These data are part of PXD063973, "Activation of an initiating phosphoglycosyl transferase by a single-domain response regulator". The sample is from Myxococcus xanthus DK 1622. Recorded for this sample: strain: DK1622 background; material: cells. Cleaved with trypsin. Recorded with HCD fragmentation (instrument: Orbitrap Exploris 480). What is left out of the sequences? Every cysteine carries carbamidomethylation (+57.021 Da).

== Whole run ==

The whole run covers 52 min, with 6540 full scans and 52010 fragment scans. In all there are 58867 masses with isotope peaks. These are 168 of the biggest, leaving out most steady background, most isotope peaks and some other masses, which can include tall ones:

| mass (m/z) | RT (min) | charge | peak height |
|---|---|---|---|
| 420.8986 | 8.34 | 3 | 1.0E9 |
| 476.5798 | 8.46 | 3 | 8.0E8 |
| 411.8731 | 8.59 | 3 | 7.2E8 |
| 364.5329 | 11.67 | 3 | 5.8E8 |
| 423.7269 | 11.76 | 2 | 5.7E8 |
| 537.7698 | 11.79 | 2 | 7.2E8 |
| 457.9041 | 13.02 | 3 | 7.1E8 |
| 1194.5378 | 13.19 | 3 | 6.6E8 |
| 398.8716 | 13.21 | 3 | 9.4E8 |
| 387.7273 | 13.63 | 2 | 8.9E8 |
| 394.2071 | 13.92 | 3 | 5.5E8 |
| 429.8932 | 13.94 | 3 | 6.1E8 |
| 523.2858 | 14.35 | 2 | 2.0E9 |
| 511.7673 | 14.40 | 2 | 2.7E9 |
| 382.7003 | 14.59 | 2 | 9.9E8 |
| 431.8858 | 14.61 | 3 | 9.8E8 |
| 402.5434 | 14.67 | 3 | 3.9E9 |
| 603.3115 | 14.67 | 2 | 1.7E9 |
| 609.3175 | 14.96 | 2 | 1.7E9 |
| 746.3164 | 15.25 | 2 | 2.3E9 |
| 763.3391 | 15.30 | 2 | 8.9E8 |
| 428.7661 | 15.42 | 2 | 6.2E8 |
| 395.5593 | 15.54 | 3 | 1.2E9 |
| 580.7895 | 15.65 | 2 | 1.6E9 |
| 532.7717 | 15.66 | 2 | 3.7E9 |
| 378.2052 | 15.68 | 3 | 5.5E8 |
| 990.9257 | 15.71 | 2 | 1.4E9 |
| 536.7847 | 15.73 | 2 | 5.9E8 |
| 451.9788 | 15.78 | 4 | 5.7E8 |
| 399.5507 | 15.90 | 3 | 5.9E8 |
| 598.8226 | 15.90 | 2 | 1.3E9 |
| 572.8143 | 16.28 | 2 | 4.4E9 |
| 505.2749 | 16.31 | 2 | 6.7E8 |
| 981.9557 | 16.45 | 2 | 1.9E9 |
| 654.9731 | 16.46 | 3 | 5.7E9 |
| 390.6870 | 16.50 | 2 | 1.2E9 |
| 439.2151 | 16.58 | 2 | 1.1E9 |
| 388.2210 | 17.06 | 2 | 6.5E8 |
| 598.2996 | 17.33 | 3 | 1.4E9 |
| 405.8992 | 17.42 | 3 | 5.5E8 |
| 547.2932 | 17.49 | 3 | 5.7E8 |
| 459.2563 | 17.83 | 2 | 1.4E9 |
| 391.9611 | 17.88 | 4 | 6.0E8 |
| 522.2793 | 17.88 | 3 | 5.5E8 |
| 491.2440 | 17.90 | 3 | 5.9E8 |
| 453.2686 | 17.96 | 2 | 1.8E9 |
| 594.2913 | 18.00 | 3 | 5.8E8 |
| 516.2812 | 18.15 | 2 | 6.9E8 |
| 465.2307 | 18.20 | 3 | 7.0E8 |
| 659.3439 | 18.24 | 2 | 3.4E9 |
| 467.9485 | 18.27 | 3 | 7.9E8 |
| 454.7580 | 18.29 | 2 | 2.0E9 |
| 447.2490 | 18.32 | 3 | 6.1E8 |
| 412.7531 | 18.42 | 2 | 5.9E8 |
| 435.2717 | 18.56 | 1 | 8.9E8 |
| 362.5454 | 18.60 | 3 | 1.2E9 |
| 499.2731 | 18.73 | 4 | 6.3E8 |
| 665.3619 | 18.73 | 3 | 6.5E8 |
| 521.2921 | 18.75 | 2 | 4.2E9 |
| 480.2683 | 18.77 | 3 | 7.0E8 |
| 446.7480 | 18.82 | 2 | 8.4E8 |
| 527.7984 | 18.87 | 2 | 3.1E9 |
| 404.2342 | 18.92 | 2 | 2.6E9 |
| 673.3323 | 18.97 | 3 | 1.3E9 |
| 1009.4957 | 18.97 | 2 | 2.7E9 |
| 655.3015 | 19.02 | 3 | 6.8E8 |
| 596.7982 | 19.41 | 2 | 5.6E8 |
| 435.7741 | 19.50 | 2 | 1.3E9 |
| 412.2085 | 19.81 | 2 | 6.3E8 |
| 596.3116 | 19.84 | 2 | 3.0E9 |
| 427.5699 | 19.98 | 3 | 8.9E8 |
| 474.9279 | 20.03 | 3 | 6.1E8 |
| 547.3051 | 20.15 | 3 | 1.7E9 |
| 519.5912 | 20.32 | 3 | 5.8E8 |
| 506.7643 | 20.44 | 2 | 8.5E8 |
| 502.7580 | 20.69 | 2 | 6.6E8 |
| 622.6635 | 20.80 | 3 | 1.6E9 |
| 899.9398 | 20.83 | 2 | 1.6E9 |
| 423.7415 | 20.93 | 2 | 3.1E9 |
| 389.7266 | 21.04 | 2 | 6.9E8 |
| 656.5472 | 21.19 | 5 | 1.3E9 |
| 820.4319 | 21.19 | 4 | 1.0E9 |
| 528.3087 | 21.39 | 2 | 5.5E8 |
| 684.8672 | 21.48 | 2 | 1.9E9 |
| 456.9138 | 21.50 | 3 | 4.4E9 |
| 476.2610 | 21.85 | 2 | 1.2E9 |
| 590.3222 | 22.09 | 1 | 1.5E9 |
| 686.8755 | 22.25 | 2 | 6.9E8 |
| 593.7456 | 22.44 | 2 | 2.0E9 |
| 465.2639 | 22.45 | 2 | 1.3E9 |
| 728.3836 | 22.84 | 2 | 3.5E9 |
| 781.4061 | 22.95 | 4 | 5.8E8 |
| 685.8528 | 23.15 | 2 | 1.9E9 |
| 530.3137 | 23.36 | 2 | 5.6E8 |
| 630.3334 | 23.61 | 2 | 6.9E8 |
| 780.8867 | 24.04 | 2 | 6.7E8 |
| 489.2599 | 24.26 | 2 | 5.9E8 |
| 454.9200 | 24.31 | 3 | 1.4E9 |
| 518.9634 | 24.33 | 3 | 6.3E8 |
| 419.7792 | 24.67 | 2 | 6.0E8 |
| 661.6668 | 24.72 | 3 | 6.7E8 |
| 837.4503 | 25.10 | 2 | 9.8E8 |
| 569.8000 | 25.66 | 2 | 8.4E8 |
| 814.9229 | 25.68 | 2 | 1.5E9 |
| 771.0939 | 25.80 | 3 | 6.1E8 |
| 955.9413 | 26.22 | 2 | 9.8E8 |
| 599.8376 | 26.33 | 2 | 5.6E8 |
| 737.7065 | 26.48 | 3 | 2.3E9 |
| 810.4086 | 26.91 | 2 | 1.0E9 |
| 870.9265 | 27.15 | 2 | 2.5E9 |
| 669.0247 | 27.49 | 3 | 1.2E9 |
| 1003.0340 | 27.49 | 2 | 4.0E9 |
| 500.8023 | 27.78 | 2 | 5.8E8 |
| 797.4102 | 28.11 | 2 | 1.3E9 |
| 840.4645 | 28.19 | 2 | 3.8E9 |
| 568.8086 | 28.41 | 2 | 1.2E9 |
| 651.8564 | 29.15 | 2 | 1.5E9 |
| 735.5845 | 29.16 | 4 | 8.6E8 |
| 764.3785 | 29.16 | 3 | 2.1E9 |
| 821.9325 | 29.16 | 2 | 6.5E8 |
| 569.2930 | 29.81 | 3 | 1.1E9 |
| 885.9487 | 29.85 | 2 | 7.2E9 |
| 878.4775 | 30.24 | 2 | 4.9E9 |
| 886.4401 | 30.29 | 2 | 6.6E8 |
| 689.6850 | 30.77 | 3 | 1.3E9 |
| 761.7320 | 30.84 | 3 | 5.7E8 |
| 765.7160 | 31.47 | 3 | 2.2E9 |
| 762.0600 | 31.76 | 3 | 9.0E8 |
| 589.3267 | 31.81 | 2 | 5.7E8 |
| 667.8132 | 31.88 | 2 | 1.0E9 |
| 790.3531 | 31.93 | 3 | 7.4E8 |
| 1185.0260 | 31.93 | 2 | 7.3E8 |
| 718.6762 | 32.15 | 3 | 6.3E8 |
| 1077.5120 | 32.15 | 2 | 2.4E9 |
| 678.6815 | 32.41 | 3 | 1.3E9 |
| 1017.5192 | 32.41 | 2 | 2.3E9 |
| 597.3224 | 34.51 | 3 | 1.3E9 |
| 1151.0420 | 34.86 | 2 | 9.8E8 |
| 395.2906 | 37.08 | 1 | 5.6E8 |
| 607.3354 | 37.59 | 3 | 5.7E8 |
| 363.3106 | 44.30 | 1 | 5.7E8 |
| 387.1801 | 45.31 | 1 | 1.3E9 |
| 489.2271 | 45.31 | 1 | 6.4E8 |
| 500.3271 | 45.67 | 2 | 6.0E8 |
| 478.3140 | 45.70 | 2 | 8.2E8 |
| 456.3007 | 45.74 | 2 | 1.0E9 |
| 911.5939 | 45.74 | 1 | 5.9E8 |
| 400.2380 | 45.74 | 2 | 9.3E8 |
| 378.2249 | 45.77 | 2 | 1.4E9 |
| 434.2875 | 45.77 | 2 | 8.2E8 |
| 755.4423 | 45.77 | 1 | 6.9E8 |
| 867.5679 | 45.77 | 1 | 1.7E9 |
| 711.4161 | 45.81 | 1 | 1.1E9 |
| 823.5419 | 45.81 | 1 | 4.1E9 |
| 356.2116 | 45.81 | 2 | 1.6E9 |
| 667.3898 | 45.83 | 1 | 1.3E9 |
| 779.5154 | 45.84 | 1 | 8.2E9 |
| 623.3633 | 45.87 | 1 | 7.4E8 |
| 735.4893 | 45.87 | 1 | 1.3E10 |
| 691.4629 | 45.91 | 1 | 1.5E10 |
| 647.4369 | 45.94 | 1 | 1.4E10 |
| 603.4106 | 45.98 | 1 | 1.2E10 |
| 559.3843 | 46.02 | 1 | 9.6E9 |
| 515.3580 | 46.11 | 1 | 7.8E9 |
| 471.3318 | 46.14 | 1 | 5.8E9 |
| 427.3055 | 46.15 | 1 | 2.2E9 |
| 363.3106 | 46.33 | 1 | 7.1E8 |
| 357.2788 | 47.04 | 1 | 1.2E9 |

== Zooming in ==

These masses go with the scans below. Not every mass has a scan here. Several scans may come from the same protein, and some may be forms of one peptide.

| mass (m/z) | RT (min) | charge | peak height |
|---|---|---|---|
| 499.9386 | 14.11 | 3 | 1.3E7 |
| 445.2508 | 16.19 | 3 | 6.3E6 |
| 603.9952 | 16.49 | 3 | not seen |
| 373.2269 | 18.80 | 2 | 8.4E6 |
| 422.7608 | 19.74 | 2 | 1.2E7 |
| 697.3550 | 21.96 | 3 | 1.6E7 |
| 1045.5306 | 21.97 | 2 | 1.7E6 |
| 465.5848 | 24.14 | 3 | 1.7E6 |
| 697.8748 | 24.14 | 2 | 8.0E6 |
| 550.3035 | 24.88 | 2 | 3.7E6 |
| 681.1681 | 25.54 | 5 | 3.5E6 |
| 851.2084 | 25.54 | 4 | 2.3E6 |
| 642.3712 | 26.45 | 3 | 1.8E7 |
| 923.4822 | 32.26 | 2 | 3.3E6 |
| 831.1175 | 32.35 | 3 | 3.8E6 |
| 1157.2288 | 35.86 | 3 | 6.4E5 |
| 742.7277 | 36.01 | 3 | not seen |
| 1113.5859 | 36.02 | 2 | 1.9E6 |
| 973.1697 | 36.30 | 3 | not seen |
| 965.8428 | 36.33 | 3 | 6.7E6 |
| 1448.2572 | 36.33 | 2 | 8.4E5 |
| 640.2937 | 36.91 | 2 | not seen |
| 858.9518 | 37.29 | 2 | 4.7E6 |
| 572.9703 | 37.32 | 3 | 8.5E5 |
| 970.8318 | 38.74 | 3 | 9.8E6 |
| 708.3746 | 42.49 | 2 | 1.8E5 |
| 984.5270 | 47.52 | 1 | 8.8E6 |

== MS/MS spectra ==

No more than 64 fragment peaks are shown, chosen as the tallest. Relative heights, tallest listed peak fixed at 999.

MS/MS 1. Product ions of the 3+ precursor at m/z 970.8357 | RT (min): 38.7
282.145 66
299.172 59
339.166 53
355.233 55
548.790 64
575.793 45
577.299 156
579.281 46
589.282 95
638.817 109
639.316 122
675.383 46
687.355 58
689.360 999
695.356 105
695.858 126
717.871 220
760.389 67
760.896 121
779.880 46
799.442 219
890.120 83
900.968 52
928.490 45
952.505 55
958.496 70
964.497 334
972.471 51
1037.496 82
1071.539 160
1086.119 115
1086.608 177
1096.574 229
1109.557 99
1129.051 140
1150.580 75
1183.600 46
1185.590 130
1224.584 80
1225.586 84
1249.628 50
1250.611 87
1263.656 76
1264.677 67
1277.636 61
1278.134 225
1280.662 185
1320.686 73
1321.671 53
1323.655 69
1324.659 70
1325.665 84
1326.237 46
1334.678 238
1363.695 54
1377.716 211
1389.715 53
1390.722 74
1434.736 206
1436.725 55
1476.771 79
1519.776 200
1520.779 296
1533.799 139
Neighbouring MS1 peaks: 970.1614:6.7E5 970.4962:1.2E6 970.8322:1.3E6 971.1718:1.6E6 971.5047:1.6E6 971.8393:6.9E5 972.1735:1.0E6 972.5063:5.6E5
Leading candidate: AAAPPPVADPFSELLGPPSPAEPSAANALR
Probability correct: 0.90
From: Zinc finger/thioredoxin putative domain-containing protein (MXAN_5813, Q1D073)
Fragment assignments: 689.360 is y14^2, 1096.574 is y11, 717.871 is y15^2, 799.442 is y8, 1377.716 is y14, 1434.736 is y15, 1280.662 is y13, 577.299 is PPPVAD internal, 1533.799 is b16, 1109.557 is y22-H2O^2, 1250.611 is b13, 1476.771 is b15, 282.145 is PPS internal, 548.790 is y11^2, 299.172 is NAL internal, 1363.695 is b14, 339.166 is GPPS internal, 1183.600 is y12, 579.281 is PPSPAE internal, 675.383 is b8, 928.490 is y9

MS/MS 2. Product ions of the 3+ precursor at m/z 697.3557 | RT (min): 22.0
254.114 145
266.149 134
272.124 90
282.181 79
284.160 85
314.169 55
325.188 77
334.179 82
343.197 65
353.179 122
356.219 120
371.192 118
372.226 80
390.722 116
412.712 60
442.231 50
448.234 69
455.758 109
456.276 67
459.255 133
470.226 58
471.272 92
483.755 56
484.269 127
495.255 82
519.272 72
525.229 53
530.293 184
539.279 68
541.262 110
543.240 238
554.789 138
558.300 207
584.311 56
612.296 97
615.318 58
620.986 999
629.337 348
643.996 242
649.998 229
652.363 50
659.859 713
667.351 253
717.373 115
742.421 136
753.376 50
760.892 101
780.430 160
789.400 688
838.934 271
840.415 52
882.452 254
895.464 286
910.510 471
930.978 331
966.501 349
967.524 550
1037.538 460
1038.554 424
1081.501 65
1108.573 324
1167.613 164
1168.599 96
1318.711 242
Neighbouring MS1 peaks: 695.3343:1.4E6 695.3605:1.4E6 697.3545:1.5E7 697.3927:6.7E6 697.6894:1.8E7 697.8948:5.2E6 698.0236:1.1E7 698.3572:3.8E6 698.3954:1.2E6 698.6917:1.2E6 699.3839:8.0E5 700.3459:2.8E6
Leading candidate: AASPSVGSDPLAAADIHASGPAK
Probability correct: 0.99
From: Zinc finger/thioredoxin putative domain-containing protein (MXAN_5813, Q1D073)
Fragment assignments: 620.986 is y20^3, 659.859 is y14^2, 789.400 is y17^2, 1037.538 is y11, 966.501 is y10, 930.978 is y20^2, 1108.573 is y12, 895.464 is y9, 838.934 is y18^2, 882.452 is y19^2, 667.351 is y7, 1318.711 is y14, 543.240 is PSVGSD internal, 649.998 is y21^3, 530.293 is y6, 780.430 is y8, 254.114 is SPS-H2O internal, 554.789 is y12^2, 266.149 is PSV-H2O internal, 459.255 is y5, 371.192 is SPSV internal, 390.722 is y8^2, 717.373 is y15^2, 760.892 is y16^2, 272.124 is SPS internal, 284.160 is PSV internal, 495.255 is b6-H2O, 334.179 is y7^2, 372.226 is y4, 282.181 is PLA internal, 519.272 is y11^2, 448.234 is y9^2, 539.279 is PLAAAD internal, 483.755 is y10^2, 442.231 is y5-NH3

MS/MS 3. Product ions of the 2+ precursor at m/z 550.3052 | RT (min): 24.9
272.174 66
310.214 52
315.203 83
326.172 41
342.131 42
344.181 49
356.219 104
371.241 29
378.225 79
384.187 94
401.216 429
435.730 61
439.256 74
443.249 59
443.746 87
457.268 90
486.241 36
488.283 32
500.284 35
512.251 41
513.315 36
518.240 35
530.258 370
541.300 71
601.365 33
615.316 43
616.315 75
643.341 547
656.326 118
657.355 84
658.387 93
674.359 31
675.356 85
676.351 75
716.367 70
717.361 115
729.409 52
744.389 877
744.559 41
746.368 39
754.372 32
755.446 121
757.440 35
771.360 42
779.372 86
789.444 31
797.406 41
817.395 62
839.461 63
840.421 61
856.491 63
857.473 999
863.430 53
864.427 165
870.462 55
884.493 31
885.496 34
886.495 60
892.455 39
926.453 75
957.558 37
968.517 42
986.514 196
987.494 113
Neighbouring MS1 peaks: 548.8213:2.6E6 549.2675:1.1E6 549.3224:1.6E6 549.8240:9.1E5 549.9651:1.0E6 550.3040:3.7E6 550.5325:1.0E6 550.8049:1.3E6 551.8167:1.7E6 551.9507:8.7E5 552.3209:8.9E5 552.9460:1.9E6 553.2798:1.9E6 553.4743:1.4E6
Leading candidate: LELTLEPER
Probability correct: 0.99
From: Zinc finger/thioredoxin putative domain-containing protein (MXAN_5813, Q1D073)
Fragment assignments: 857.473 is y7, 744.389 is y6, 643.341 is y5, 401.216 is y3, 530.258 is y4, 986.514 is y8, 356.219 is b3, 384.187 is y3-NH3, 457.268 is b4, 439.256 is b4-H2O, 541.300 is parent-H2O^2, 839.461 is y7-H2O, 344.181 is ELT internal, 326.172 is ELT-H2O internal, 512.251 is y4-H2O

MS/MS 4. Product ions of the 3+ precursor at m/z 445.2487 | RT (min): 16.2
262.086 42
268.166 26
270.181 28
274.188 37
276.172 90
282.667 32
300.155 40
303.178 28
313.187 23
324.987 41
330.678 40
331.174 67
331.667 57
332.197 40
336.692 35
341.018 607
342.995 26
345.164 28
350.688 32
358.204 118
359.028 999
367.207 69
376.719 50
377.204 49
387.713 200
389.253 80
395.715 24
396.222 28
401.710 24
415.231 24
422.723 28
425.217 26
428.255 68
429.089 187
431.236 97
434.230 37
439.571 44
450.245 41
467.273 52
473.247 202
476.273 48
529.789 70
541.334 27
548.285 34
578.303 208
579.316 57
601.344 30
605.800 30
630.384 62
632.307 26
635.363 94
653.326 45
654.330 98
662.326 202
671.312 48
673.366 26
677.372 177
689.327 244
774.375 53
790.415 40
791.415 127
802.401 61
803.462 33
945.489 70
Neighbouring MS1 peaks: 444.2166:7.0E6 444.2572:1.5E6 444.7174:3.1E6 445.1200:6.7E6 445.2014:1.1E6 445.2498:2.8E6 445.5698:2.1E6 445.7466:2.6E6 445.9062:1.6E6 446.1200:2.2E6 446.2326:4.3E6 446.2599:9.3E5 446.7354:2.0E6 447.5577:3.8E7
Leading candidate: FKIPDEKVTEK
Probability correct: 0.99
From: Zinc finger/thioredoxin putative domain-containing protein (MXAN_5813, Q1D073)
Fragment assignments: 473.247 is y8^2, 358.204 is y6-H2O^2, 276.172 is b2, 389.253 is b3, 529.789 is b9^2, 945.489 is y8, 367.207 is y6^2, 377.204 is y3, 476.273 is y4, 439.571 is parent-NH3^3, 601.344 is b5

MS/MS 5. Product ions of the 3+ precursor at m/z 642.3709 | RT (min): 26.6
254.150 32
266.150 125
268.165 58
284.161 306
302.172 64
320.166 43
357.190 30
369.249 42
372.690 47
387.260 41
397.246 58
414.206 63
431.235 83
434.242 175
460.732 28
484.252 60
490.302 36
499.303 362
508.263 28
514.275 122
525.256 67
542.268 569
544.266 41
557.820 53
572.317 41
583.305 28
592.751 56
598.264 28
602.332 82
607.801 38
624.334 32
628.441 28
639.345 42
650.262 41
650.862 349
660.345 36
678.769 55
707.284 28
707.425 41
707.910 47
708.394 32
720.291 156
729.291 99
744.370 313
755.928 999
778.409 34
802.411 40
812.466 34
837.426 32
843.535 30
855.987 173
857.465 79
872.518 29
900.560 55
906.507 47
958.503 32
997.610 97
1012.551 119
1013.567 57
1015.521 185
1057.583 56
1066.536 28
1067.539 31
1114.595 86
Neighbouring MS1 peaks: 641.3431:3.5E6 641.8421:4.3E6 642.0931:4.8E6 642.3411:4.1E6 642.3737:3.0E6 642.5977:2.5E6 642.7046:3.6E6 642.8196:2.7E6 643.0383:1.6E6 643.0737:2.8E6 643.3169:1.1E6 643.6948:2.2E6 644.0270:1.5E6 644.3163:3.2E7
Leading candidate: ITSLPLPPAARPPDAPVGR
Probability correct: 0.90
From: Zinc finger/thioredoxin putative domain-containing protein (MXAN_5813, Q1D073)
Fragment assignments: 755.928 is y15^2, 499.303 is y5, 650.862 is y13^2, 284.161 is b3-H2O, 855.987 is y17^2, 266.150 is PPA internal, 602.332 is y12^2, 302.172 is b3, 397.246 is b4-H2O, 268.165 is APV internal, 906.507 is y18^2, 812.466 is y16^2, 254.150 is PVG internal, 872.518 is b9-H2O
Further peaks fit a co-eluting peptide: RAEGQPPTTQVATLVGTLPYHEAK, charge 4, m/z 641.84; its peaks: 357.190 is b3, 484.252 is y4, 542.268 is b5, 744.370 is y6, 837.426 is b8, 958.503 is y8, 1015.521 is y9, 1066.536 is b10, 1114.595 is y10

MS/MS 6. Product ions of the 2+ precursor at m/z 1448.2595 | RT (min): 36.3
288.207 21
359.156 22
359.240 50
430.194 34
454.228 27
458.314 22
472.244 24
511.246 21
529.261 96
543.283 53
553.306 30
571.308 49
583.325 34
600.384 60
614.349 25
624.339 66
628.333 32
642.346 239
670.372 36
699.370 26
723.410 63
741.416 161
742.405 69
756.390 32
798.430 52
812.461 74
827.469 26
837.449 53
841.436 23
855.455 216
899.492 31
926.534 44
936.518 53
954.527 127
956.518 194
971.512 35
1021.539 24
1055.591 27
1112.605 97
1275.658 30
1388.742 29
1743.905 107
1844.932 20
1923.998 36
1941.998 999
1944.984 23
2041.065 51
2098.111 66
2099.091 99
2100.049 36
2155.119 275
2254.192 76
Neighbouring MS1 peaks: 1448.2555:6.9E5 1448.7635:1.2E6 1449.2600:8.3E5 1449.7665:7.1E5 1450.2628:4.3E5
Leading candidate: VASAEALVGGVPTPEELYGVGSPDAAVALR
Probability correct: 0.99
From: Zinc finger/thioredoxin putative domain-containing protein (MXAN_5813, Q1D073)
Fragment assignments: 1941.998 is y19, 2155.119 is y22, 642.346 is b7, 855.455 is b10, 956.518 is y10, 741.416 is b8, 954.527 is b11, 1743.905 is y17, 1112.605 is y12, 529.261 is b6, 2254.192 is y23, 812.461 is y8, 2098.111 is y21, 624.339 is b7-H2O, 723.410 is b8-H2O, 600.384 is y6, 837.449 is b10-H2O, 936.518 is b11-H2O, 798.430 is b9, 2041.065 is y20, 359.240 is y3, 926.534 is a11, 1923.998 is y19-H2O, 971.512 is y19^2, 899.492 is y9, 1275.658 is y13, 1388.742 is y14, 1055.591 is y11, 454.228 is PDAAV internal, 827.469 is a10, 614.349 is a7, 359.156 is ASAE internal, 458.314 is y4, 511.246 is b6-H2O, 288.207 is y2, 1844.932 is y18

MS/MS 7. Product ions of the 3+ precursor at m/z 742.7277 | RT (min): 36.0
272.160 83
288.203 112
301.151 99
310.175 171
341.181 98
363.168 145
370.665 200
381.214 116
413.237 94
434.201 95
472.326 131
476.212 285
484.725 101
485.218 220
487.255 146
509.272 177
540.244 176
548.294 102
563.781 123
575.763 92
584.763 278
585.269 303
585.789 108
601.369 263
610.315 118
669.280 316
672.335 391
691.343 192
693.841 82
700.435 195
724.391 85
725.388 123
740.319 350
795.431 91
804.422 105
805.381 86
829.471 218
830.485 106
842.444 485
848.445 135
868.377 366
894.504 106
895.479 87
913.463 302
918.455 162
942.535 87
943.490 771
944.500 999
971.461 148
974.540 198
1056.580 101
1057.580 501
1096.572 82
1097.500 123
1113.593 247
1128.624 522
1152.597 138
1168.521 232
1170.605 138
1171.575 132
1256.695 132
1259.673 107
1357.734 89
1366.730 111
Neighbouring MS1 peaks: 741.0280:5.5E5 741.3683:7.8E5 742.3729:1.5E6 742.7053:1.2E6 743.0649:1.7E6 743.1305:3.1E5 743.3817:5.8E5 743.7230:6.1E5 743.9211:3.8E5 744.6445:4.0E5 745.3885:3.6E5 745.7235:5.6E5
Leading candidate: LTLGENIGDLSGLTVAYQAYK
Probability correct: 0.90
From: Peptidase, M13 (Neprilysin) family (MXAN_3160, Q1D7L0)
Fragment assignments: 943.490 is y8, 842.444 is y7, 672.335 is y5, 913.463 is b9, 1113.593 is b11, 509.272 is y4, 310.175 is y2, 363.168 is AYQ internal, 1170.605 is b12, 1152.597 is b12-H2O, 848.445 is y16-NH3^2, 610.315 is b6-H2O, 381.214 is y3, 1366.730 is b14-H2O, 548.294 is y10-H2O^2, 1056.580 is y9, 434.201 is AYQA internal, 724.391 is b7-NH3, 272.160 is TLG internal
Further peaks fit a co-eluting peptide: HVSESEAQTQALDEVEALLR, charge 3, m/z 742.38; its peaks: 288.203 is y2, 472.326 is y4, 540.244 is b5, 601.369 is y5, 700.435 is y6, 740.319 is b7, 868.377 is b8, 1128.624 is y10, 1168.521 is b11, 1256.695 is y11, 1357.734 is y12

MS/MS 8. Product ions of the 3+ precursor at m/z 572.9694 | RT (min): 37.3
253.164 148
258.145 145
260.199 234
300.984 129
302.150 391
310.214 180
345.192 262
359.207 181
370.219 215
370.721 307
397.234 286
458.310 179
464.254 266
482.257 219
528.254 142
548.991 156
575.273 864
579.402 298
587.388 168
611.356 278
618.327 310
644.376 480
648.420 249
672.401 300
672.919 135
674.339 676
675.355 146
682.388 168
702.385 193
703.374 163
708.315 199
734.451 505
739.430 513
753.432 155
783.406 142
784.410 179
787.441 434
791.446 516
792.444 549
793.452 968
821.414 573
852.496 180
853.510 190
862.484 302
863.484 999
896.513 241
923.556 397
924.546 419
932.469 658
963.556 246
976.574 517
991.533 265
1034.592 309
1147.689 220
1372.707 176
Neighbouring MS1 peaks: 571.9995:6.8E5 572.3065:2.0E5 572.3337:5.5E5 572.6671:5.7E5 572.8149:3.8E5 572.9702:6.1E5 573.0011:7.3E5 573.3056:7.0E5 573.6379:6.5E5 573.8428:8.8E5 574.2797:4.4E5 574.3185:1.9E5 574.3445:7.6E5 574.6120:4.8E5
Leading candidate: EGVPVPFGIFVGQDQK
Probability correct: 0.90
From: Peptidase, M13 (Neprilysin) family (MXAN_3160, Q1D7L0)
Fragment assignments: 575.273 is y5, 674.339 is y6, 821.414 is y7, 618.327 is y11^2, 464.254 is b5-H2O, 991.533 is y9, 482.257 is b5, 258.145 is a3, 783.406 is b8
Further peaks fit a co-eluting peptide: LRPVLCLAFADLVAR, charge 3, m/z 572.00; its peaks: 458.310 is y4, 644.376 is y6, 739.430 is b6, 791.446 is y7

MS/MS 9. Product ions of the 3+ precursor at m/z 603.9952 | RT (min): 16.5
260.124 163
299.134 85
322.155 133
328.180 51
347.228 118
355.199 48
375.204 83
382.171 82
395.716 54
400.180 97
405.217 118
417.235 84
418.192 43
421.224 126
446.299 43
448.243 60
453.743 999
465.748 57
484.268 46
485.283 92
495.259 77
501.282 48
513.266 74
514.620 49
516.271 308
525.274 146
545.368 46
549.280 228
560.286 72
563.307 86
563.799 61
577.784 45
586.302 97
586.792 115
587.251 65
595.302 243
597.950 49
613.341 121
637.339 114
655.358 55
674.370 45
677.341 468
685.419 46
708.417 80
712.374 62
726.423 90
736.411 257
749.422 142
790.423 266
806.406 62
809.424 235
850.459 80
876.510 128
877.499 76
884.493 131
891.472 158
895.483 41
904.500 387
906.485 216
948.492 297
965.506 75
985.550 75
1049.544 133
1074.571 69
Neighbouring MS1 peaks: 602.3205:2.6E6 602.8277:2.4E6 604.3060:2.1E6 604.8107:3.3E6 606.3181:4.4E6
Leading candidate: SGRPPAAVPAPPGPGSAPAR
Probability correct: 0.90
From: Zinc finger/thioredoxin putative domain-containing protein (MXAN_5813, Q1D073)
Fragment assignments: 453.743 is y10^2, 904.500 is b10, 736.411 is b8, 809.424 is y9, 549.280 is b6-NH3, 906.485 is y10, 876.510 is a10, 405.217 is y9^2, 637.339 is b7, 299.134 is GPGS internal, 417.235 is b9^2, 708.417 is a8, 1074.571 is y12, 712.374 is y8, 655.358 is y7, 328.180 is y7^2, 501.282 is y5
Further peaks fit a co-eluting peptide: SATGTLQQVM[Oxidation]R, charge 2, m/z 604.31; its peaks: 260.124 is b3, 322.155 is y2, 418.192 is b5, 421.224 is y3, 677.341 is y5, 790.423 is y6, 891.472 is y7, 948.492 is y8, 1049.544 is y9

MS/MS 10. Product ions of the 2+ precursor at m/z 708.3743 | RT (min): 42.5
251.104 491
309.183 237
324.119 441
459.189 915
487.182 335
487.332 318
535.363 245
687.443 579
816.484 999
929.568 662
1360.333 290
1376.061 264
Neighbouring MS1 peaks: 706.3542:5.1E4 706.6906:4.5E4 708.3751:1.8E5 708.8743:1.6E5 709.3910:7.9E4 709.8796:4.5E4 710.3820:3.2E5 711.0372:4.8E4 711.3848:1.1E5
Leading candidate: [Gln->pyro-Glu]-QPDYLESLGGLLK
Probability correct: 0.90
From: Peptidase, M13 (Neprilysin) family (MXAN_3160, Q1D7L0)
Fragment assignments: 816.484 is y8, 459.189 is a4, 929.568 is y9, 687.443 is y7, 324.119 is b3, 487.182 is b4, 487.332 is y5

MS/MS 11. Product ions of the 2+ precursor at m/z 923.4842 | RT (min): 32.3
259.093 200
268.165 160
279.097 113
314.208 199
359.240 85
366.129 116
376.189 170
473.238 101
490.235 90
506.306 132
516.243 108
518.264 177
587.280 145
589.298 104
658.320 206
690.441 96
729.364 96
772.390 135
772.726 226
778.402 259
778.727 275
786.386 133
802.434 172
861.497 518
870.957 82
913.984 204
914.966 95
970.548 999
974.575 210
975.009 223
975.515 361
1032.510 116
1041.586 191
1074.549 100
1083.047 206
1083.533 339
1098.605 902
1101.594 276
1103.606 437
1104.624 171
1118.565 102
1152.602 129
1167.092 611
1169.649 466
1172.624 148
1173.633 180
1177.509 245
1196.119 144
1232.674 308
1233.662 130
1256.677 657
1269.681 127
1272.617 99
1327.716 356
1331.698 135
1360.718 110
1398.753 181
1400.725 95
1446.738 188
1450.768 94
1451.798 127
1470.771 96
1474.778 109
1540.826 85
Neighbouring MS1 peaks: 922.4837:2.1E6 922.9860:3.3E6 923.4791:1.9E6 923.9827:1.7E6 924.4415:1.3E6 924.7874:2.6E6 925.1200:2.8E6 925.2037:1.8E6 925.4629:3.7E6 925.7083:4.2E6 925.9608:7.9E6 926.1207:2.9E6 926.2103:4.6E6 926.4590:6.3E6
Leading candidate: no reliable match

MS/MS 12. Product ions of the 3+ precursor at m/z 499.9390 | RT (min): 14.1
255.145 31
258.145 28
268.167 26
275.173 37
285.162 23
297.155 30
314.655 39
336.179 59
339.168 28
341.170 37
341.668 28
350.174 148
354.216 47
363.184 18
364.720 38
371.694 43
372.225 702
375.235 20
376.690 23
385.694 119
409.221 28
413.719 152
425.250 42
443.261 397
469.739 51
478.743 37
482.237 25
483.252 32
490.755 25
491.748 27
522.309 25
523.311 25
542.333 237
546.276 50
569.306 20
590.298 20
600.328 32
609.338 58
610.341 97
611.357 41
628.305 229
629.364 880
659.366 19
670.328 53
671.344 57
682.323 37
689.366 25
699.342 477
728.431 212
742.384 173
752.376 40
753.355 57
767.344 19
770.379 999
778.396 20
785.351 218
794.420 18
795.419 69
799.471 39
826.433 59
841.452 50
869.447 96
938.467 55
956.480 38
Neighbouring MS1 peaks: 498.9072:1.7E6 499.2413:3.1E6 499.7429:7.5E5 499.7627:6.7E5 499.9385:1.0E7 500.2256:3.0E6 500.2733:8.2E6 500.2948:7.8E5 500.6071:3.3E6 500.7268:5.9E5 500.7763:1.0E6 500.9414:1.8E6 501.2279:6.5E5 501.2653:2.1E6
Leading candidate: QRVDEAAVSVAPGAK
Probability correct: 0.99
From: Zinc finger/thioredoxin putative domain-containing protein (MXAN_5813, Q1D073)
Fragment assignments: 770.379 is b7, 629.364 is y7, 372.225 is y4, 699.342 is b6, 443.261 is y5, 542.333 is y6, 628.305 is b5, 728.431 is y8, 742.384 is a7, 350.174 is b6^2, 385.694 is b7^2, 869.447 is b8, 671.344 is a6, 753.355 is b7-NH3, 938.467 is b9-H2O, 469.739 is b9-H2O^2, 841.452 is a8, 354.216 is y4-H2O, 611.357 is y7-H2O, 752.376 is b7-H2O, 314.655 is b5^2, 799.471 is y9, 364.720 is y8^2, 956.480 is b9, 275.173 is y3, 478.743 is b9^2, 341.170 is b6-H2O^2, 297.155 is APGA internal, 258.145 is y3-NH3, 268.167 is VAP internal, 482.237 is b4-NH3, 376.690 is b7-H2O^2

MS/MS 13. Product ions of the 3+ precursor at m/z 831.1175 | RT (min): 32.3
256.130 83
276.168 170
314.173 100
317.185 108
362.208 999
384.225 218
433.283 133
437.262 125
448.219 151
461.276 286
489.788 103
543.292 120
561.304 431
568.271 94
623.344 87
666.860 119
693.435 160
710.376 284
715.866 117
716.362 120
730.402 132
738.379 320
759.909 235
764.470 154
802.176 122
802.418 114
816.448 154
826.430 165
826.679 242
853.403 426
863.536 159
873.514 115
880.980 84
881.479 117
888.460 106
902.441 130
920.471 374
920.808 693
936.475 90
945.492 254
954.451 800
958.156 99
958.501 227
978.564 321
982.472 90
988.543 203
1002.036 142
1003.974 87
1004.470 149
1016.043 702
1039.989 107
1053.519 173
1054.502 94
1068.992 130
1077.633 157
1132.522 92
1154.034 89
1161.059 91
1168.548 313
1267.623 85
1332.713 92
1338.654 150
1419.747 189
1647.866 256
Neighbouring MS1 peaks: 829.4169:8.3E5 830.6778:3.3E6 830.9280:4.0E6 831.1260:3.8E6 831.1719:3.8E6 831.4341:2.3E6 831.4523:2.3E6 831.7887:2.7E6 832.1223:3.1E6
Leading candidate: TLFVPASKPLVAVDVTN[Deamidated]GLYETR
Probability correct: 0.99
From: Zinc finger/thioredoxin putative domain-containing protein (MXAN_5813, Q1D073)
Fragment assignments: 362.208 is b3, 954.451 is y8, 1016.043 is y19^2, 853.403 is y7, 738.379 is y6, 1168.548 is y10, 461.276 is b4, 1647.866 is y15, 958.501 is y18-H2O^2, 384.225 is PASK internal, 1053.519 is y9, 276.168 is y2, 1338.654 is y12, 433.283 is a4, 314.173 is VDV internal, 568.271 is y4, 1267.623 is y11, 256.130 is PAS internal

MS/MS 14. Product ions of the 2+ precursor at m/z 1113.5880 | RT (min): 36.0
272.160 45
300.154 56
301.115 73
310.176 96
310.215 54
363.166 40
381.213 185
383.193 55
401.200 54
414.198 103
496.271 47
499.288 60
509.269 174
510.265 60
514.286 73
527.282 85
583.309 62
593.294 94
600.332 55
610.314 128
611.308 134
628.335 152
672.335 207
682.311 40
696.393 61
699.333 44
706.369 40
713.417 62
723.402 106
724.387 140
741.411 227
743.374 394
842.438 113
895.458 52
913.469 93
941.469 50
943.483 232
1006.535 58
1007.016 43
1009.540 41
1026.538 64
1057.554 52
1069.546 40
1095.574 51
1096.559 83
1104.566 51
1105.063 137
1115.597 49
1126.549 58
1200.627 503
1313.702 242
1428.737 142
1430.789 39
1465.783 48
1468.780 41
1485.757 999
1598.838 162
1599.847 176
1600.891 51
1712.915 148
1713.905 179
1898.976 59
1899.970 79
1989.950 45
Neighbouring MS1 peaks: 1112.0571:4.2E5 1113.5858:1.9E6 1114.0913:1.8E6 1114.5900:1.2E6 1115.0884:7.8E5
The same neutral mass as scan 7, in a different charge state and at about the same time. Recurring here: scan 7's b9, y2, y3, y4, y5, y7 and y8.
Leading candidate: LTLGENIGDLSGLTVAYQAYK
Probability correct: 0.99
From: Peptidase, M13 (Neprilysin) family (MXAN_3160, Q1D7L0)
Fragment assignments: 1485.757 is y14, 1200.627 is y11, 743.374 is y6, 1313.702 is y12, 943.483 is y8, 741.411 is b7, 672.335 is y5, 381.213 is y3, 1713.905 is y16+i, 1599.847 is y15+i, 509.269 is y4, 1598.838 is y15, 628.335 is b6, 1712.915 is y16, 1428.737 is y13, 724.387 is b7-NH3, 1105.063 is parent-NH3^2, 611.308 is b6-NH3, 610.314 is b6-H2O, 842.438 is y7, 723.402 is b7-H2O, 414.198 is LGEN internal, 310.176 is y2, 913.469 is b9, 1096.559 is b11-NH3, 1899.970 is b19-NH3, 514.286 is b5, 301.115 is GEN internal, 1026.538 is b10, 713.417 is a7, 1898.976 is y18, 1006.535 is y19^2, 300.154 is LGE internal, 600.332 is a6, 401.200 is TLGE internal, 310.215 is b3-H2O, 895.458 is b9-H2O, 1095.574 is b11-H2O, 1104.566 is parent-H2O^2, 941.469 is y18-NH3^2, 1465.783 is b15-H2O, 496.271 is b5-H2O, 272.160 is TLG internal, 1009.540 is b10-NH3, 706.369 is y13-NH3^2, 363.166 is AYQ internal

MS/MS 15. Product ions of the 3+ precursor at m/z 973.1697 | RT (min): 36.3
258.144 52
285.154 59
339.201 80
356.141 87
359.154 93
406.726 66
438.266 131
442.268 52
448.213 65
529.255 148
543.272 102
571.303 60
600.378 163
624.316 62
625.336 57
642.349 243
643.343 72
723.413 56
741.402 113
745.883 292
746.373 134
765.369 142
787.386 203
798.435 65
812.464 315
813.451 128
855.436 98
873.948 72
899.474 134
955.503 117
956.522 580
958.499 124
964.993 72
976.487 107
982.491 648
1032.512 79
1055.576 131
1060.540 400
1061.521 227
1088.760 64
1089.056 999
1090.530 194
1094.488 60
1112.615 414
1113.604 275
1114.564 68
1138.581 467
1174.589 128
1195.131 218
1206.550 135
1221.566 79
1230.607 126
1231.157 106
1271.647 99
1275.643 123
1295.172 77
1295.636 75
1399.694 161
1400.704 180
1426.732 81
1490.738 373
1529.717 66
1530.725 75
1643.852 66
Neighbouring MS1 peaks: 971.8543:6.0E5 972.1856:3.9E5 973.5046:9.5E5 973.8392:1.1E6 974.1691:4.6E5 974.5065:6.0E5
Leading candidate: no peptide assigned

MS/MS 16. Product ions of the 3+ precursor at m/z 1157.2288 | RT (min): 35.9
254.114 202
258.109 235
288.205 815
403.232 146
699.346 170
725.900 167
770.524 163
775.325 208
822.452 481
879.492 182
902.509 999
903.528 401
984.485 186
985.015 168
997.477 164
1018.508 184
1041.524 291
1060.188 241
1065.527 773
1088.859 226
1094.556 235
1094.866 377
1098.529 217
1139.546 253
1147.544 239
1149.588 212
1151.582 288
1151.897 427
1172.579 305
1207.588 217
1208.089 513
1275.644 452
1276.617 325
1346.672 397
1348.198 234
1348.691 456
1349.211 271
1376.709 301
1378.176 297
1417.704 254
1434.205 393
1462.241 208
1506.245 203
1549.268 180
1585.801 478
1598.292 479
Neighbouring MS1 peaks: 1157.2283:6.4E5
Leading candidate: STSPSSGNGPLAAFDLHASSPAAAGSNDPFAAIDLR
Probability correct: 0.90
From: Zinc finger/thioredoxin putative domain-containing protein (MXAN_5813, Q1D073)
Fragment assignments: 902.509 is y8, 288.205 is y2, 1065.527 is y33^3, 1208.089 is y24^2+i, 1585.801 is y16, 1348.691 is y27^2+i, 1275.644 is y12, 1346.672 is y13, 1376.709 is y28^2, 1417.704 is y14, 258.109 is b3-H2O, 1348.198 is y27^2, 1098.529 is y22^2, 1207.588 is y24^2, 1462.241 is y30^2, 775.325 is b9, 984.485 is y20^2, 1549.268 is y32^2, 403.232 is y3

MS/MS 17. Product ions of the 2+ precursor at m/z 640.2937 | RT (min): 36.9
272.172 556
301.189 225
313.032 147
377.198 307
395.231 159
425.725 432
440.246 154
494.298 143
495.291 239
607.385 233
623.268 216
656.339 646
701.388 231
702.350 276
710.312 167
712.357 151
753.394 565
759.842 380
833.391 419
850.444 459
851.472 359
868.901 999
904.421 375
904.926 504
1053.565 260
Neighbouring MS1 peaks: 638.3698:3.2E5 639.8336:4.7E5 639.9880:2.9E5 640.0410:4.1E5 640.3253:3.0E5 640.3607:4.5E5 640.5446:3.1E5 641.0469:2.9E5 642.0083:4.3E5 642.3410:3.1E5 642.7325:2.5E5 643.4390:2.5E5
Leading candidate: unassigned

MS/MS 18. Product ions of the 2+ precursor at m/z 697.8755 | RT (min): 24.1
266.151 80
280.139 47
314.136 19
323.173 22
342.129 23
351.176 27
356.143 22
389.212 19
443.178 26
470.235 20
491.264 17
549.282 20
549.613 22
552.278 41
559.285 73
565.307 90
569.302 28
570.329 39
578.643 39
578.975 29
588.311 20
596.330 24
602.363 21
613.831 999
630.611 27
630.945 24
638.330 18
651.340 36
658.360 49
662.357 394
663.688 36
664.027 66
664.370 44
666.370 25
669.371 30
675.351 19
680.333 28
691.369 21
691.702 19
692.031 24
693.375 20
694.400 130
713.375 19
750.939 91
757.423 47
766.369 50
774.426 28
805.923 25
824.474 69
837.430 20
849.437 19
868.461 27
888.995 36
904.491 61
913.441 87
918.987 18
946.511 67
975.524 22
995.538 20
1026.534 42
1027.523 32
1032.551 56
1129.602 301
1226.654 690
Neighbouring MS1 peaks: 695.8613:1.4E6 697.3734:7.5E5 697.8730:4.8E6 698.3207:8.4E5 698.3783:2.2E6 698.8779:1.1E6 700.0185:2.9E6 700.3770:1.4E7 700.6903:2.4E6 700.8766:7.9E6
Leading candidate: APPPGAFVVPGTER
Probability correct: 0.99
From: Zinc finger/thioredoxin putative domain-containing protein (MXAN_5813, Q1D073)
Fragment assignments: 613.831 is y12^2, 1226.654 is y12, 662.357 is y13^2, 1129.602 is y11, 565.307 is y11^2, 266.151 is b3, 559.285 is y5, 904.491 is y8, 1032.551 is y10, 658.360 is y6, 757.423 is y7, 323.173 is PPGA internal, 975.524 is y9, 638.330 is b7, 491.264 is b6

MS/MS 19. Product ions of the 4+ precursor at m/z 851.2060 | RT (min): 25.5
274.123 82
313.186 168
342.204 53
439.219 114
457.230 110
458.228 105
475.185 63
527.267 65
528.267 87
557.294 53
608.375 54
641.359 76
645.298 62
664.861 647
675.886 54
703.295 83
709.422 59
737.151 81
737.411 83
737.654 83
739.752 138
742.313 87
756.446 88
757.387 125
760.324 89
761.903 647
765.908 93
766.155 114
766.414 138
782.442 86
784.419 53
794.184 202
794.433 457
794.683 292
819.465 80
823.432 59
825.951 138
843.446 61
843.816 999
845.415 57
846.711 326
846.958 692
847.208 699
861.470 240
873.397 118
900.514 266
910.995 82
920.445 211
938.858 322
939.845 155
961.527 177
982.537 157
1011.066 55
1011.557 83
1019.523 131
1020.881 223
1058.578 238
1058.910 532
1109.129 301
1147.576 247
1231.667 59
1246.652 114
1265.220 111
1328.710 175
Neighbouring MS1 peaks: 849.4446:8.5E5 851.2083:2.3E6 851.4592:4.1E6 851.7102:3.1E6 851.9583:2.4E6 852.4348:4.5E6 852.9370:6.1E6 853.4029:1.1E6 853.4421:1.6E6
Leading candidate: EVLDMDGLPSKPVVTVAKPTARPEDVGIPQSR
Probability correct: 0.99
From: Zinc finger/thioredoxin putative domain-containing protein (MXAN_5813, Q1D073)
Fragment assignments: 843.816 is y24^3, 847.208 is parent-NH3^4+i, 846.958 is parent-NH3^4, 761.903 is y14^2, 1058.910 is y30^3+i, 794.433 is y30^4+i, 846.711 is parent-H2O^4, 938.858 is y27^3, 1109.129 is y21^2, 794.683 is y30^4+2i, 900.514 is y26^3, 861.470 is y16^2, 1058.578 is y30^3, 1020.881 is y29^3, 794.184 is y30^4, 961.527 is y18^2, 313.186 is PSK internal, 982.537 is y28^3, 739.752 is y21^3, 825.951 is y15^2, 873.397 is b8, 439.219 is b4-H2O, 766.155 is y29^4+i, 1265.220 is y24^2, 457.230 is b4, 765.908 is y29^4, 760.324 is b7, 756.446 is y7, 742.313 is b7-H2O, 782.442 is y22^3, 703.295 is b6, 910.995 is y17^2, 641.359 is y18^3, 475.185 is LDMD internal, 845.415 is a8, 1011.066 is y19^2, 608.375 is PSKPVV internal, 342.204 is b3

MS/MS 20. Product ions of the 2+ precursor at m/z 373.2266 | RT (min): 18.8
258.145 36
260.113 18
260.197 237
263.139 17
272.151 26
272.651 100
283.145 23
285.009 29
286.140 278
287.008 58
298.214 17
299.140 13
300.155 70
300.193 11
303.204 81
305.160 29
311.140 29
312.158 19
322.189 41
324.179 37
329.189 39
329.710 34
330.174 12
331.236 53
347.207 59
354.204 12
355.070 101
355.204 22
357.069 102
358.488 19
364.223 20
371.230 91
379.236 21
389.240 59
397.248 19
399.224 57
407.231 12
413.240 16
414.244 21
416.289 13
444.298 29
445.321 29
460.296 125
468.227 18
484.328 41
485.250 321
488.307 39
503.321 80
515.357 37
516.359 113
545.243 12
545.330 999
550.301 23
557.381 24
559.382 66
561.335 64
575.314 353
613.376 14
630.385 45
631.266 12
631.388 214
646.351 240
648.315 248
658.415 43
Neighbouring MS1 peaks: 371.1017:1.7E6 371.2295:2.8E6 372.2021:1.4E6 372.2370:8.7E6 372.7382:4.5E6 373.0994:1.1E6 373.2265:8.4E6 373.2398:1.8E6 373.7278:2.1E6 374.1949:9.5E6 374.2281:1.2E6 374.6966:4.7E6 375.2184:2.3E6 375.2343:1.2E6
Leading candidate: SLGVELK
Probability correct: 0.75
Alternative assignments: none of these [0.25]
From: Peptidase, M13 (Neprilysin) family (MXAN_3160, Q1D7L0), if the peptide is right
Fragment assignments: 545.330 is y5, 286.140 is GVE internal, 260.197 is y2, 371.230 is y3-H2O, 389.240 is y3, 399.224 is LGVE internal, 658.415 is y6, 488.307 is y4, 258.145 is b3, 329.710 is y6^2, 364.223 is parent-H2O^2

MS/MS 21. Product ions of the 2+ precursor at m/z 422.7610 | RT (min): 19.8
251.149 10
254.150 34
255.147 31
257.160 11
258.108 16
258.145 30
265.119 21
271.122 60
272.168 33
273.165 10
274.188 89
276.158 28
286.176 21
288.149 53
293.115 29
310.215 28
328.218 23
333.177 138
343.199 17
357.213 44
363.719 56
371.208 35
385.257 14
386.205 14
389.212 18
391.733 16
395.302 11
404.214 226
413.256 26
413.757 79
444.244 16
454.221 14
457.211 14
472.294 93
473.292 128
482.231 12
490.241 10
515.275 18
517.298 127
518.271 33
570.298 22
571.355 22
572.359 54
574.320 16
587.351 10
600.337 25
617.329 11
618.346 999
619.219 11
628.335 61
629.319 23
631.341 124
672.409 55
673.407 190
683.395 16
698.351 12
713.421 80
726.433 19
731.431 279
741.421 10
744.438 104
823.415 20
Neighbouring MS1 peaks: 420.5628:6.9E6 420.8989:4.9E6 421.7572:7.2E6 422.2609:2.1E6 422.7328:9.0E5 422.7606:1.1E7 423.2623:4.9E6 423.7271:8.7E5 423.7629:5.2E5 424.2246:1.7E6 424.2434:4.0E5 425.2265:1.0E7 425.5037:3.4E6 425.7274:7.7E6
Leading candidate: LLTLAGEK
Probability correct: 0.99
From: Peptidase, M13 (Neprilysin) family (MXAN_3160, Q1D7L0)
Fragment assignments: 618.346 is y6, 731.431 is y7, 404.214 is y4, 333.177 is y3, 517.298 is y5, 713.421 is y7-H2O, 413.757 is parent-H2O^2, 357.213 is y7-H2O^2, 258.145 is y2-H2O, 310.215 is b3-H2O, 276.158 is y2, 600.337 is y6-H2O, 286.176 is TLA internal, 343.199 is TLAG internal, 258.108 is AGE internal, 386.205 is y4-H2O

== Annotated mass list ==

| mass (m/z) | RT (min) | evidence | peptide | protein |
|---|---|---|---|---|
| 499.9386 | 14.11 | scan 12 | QRVDEAAVSVAPGAK | Zinc finger/thioredoxin putative domain-containing protein (Q1D073) |
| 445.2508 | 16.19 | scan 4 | FKIPDEKVTEK | Zinc finger/thioredoxin putative domain-containing protein (Q1D073) |
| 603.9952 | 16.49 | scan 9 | SGRPPAAVPAPPGPGSAPAR | Zinc finger/thioredoxin putative domain-containing protein (Q1D073) |
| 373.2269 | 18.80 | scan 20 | SLGVELK (uncertain) | Peptidase, M13 (Neprilysin) family (Q1D7L0), if the peptide is right |
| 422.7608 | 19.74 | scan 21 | LLTLAGEK | Peptidase, M13 (Neprilysin) family (Q1D7L0) |
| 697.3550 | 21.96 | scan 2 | AASPSVGSDPLAAADIHASGPAK | Zinc finger/thioredoxin putative domain-containing protein (Q1D073) |
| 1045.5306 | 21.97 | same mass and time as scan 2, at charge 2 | AASPSVGSDPLAAADIHASGPAK | Zinc finger/thioredoxin putative domain-containing protein (Q1D073) |
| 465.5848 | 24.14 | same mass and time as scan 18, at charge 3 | APPPGAFVVPGTER | Zinc finger/thioredoxin putative domain-containing protein (Q1D073) |
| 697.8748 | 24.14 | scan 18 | APPPGAFVVPGTER | Zinc finger/thioredoxin putative domain-containing protein (Q1D073) |
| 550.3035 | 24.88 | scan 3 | LELTLEPER | Zinc finger/thioredoxin putative domain-containing protein (Q1D073) |
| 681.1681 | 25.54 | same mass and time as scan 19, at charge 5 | EVLDMDGLPSKPVVTVAKPTARPEDVGIPQSR | Zinc finger/thioredoxin putative domain-containing protein (Q1D073) |
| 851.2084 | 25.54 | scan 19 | EVLDMDGLPSKPVVTVAKPTARPEDVGIPQSR | Zinc finger/thioredoxin putative domain-containing protein (Q1D073) |
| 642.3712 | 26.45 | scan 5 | ITSLPLPPAARPPDAPVGR | Zinc finger/thioredoxin putative domain-containing protein (Q1D073) |
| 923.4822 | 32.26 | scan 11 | not assigned | - |
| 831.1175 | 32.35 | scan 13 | TLFVPASKPLVAVDVTN[Deamidated]GLYETR | Zinc finger/thioredoxin putative domain-containing protein (Q1D073) |
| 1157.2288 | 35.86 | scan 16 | STSPSSGNGPLAAFDLHASSPAAAGSNDPFAAIDLR | Zinc finger/thioredoxin putative domain-containing protein (Q1D073) |
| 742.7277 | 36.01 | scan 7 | LTLGENIGDLSGLTVAYQAYK | Peptidase, M13 (Neprilysin) family (Q1D7L0) |
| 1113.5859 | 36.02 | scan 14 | LTLGENIGDLSGLTVAYQAYK | Peptidase, M13 (Neprilysin) family (Q1D7L0) |
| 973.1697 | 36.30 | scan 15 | not assigned | - |
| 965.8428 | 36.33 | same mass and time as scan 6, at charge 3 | VASAEALVGGVPTPEELYGVGSPDAAVALR | Zinc finger/thioredoxin putative domain-containing protein (Q1D073) |
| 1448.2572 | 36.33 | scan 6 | VASAEALVGGVPTPEELYGVGSPDAAVALR | Zinc finger/thioredoxin putative domain-containing protein (Q1D073) |
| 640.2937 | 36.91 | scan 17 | not assigned | - |
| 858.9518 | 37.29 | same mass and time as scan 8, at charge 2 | EGVPVPFGIFVGQDQK | Peptidase, M13 (Neprilysin) family (Q1D7L0) |
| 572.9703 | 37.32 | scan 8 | EGVPVPFGIFVGQDQK | Peptidase, M13 (Neprilysin) family (Q1D7L0) |
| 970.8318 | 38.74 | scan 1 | AAAPPPVADPFSELLGPPSPAEPSAANALR | Zinc finger/thioredoxin putative domain-containing protein (Q1D073) |
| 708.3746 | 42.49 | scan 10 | [Gln->pyro-Glu]-QPDYLESLGGLLK | Peptidase, M13 (Neprilysin) family (Q1D7L0) |
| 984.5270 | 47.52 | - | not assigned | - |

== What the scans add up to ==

- Scans 1, 2, 3, 4, 5, 6, 9, 12, 13, 16, 18 and 19: 12 peptides of Zinc finger/thioredoxin putative domain-containing protein (MXAN_5813, Q1D073). These scans cover residues 12-22, 122-174, 211-240, 350-372, 399-434, 567-598, 648-670, 705-749 and 768-776 of its 787 residues.
- Scans 7, 8, 10, 14 and 21: 4 peptides of Peptidase, M13 (Neprilysin) family (MXAN_3160, Q1D7L0). These scans cover residues 177-192, 235-242, 311-323 and 597-617 of its 703 residues. Scan 20 may belong here too.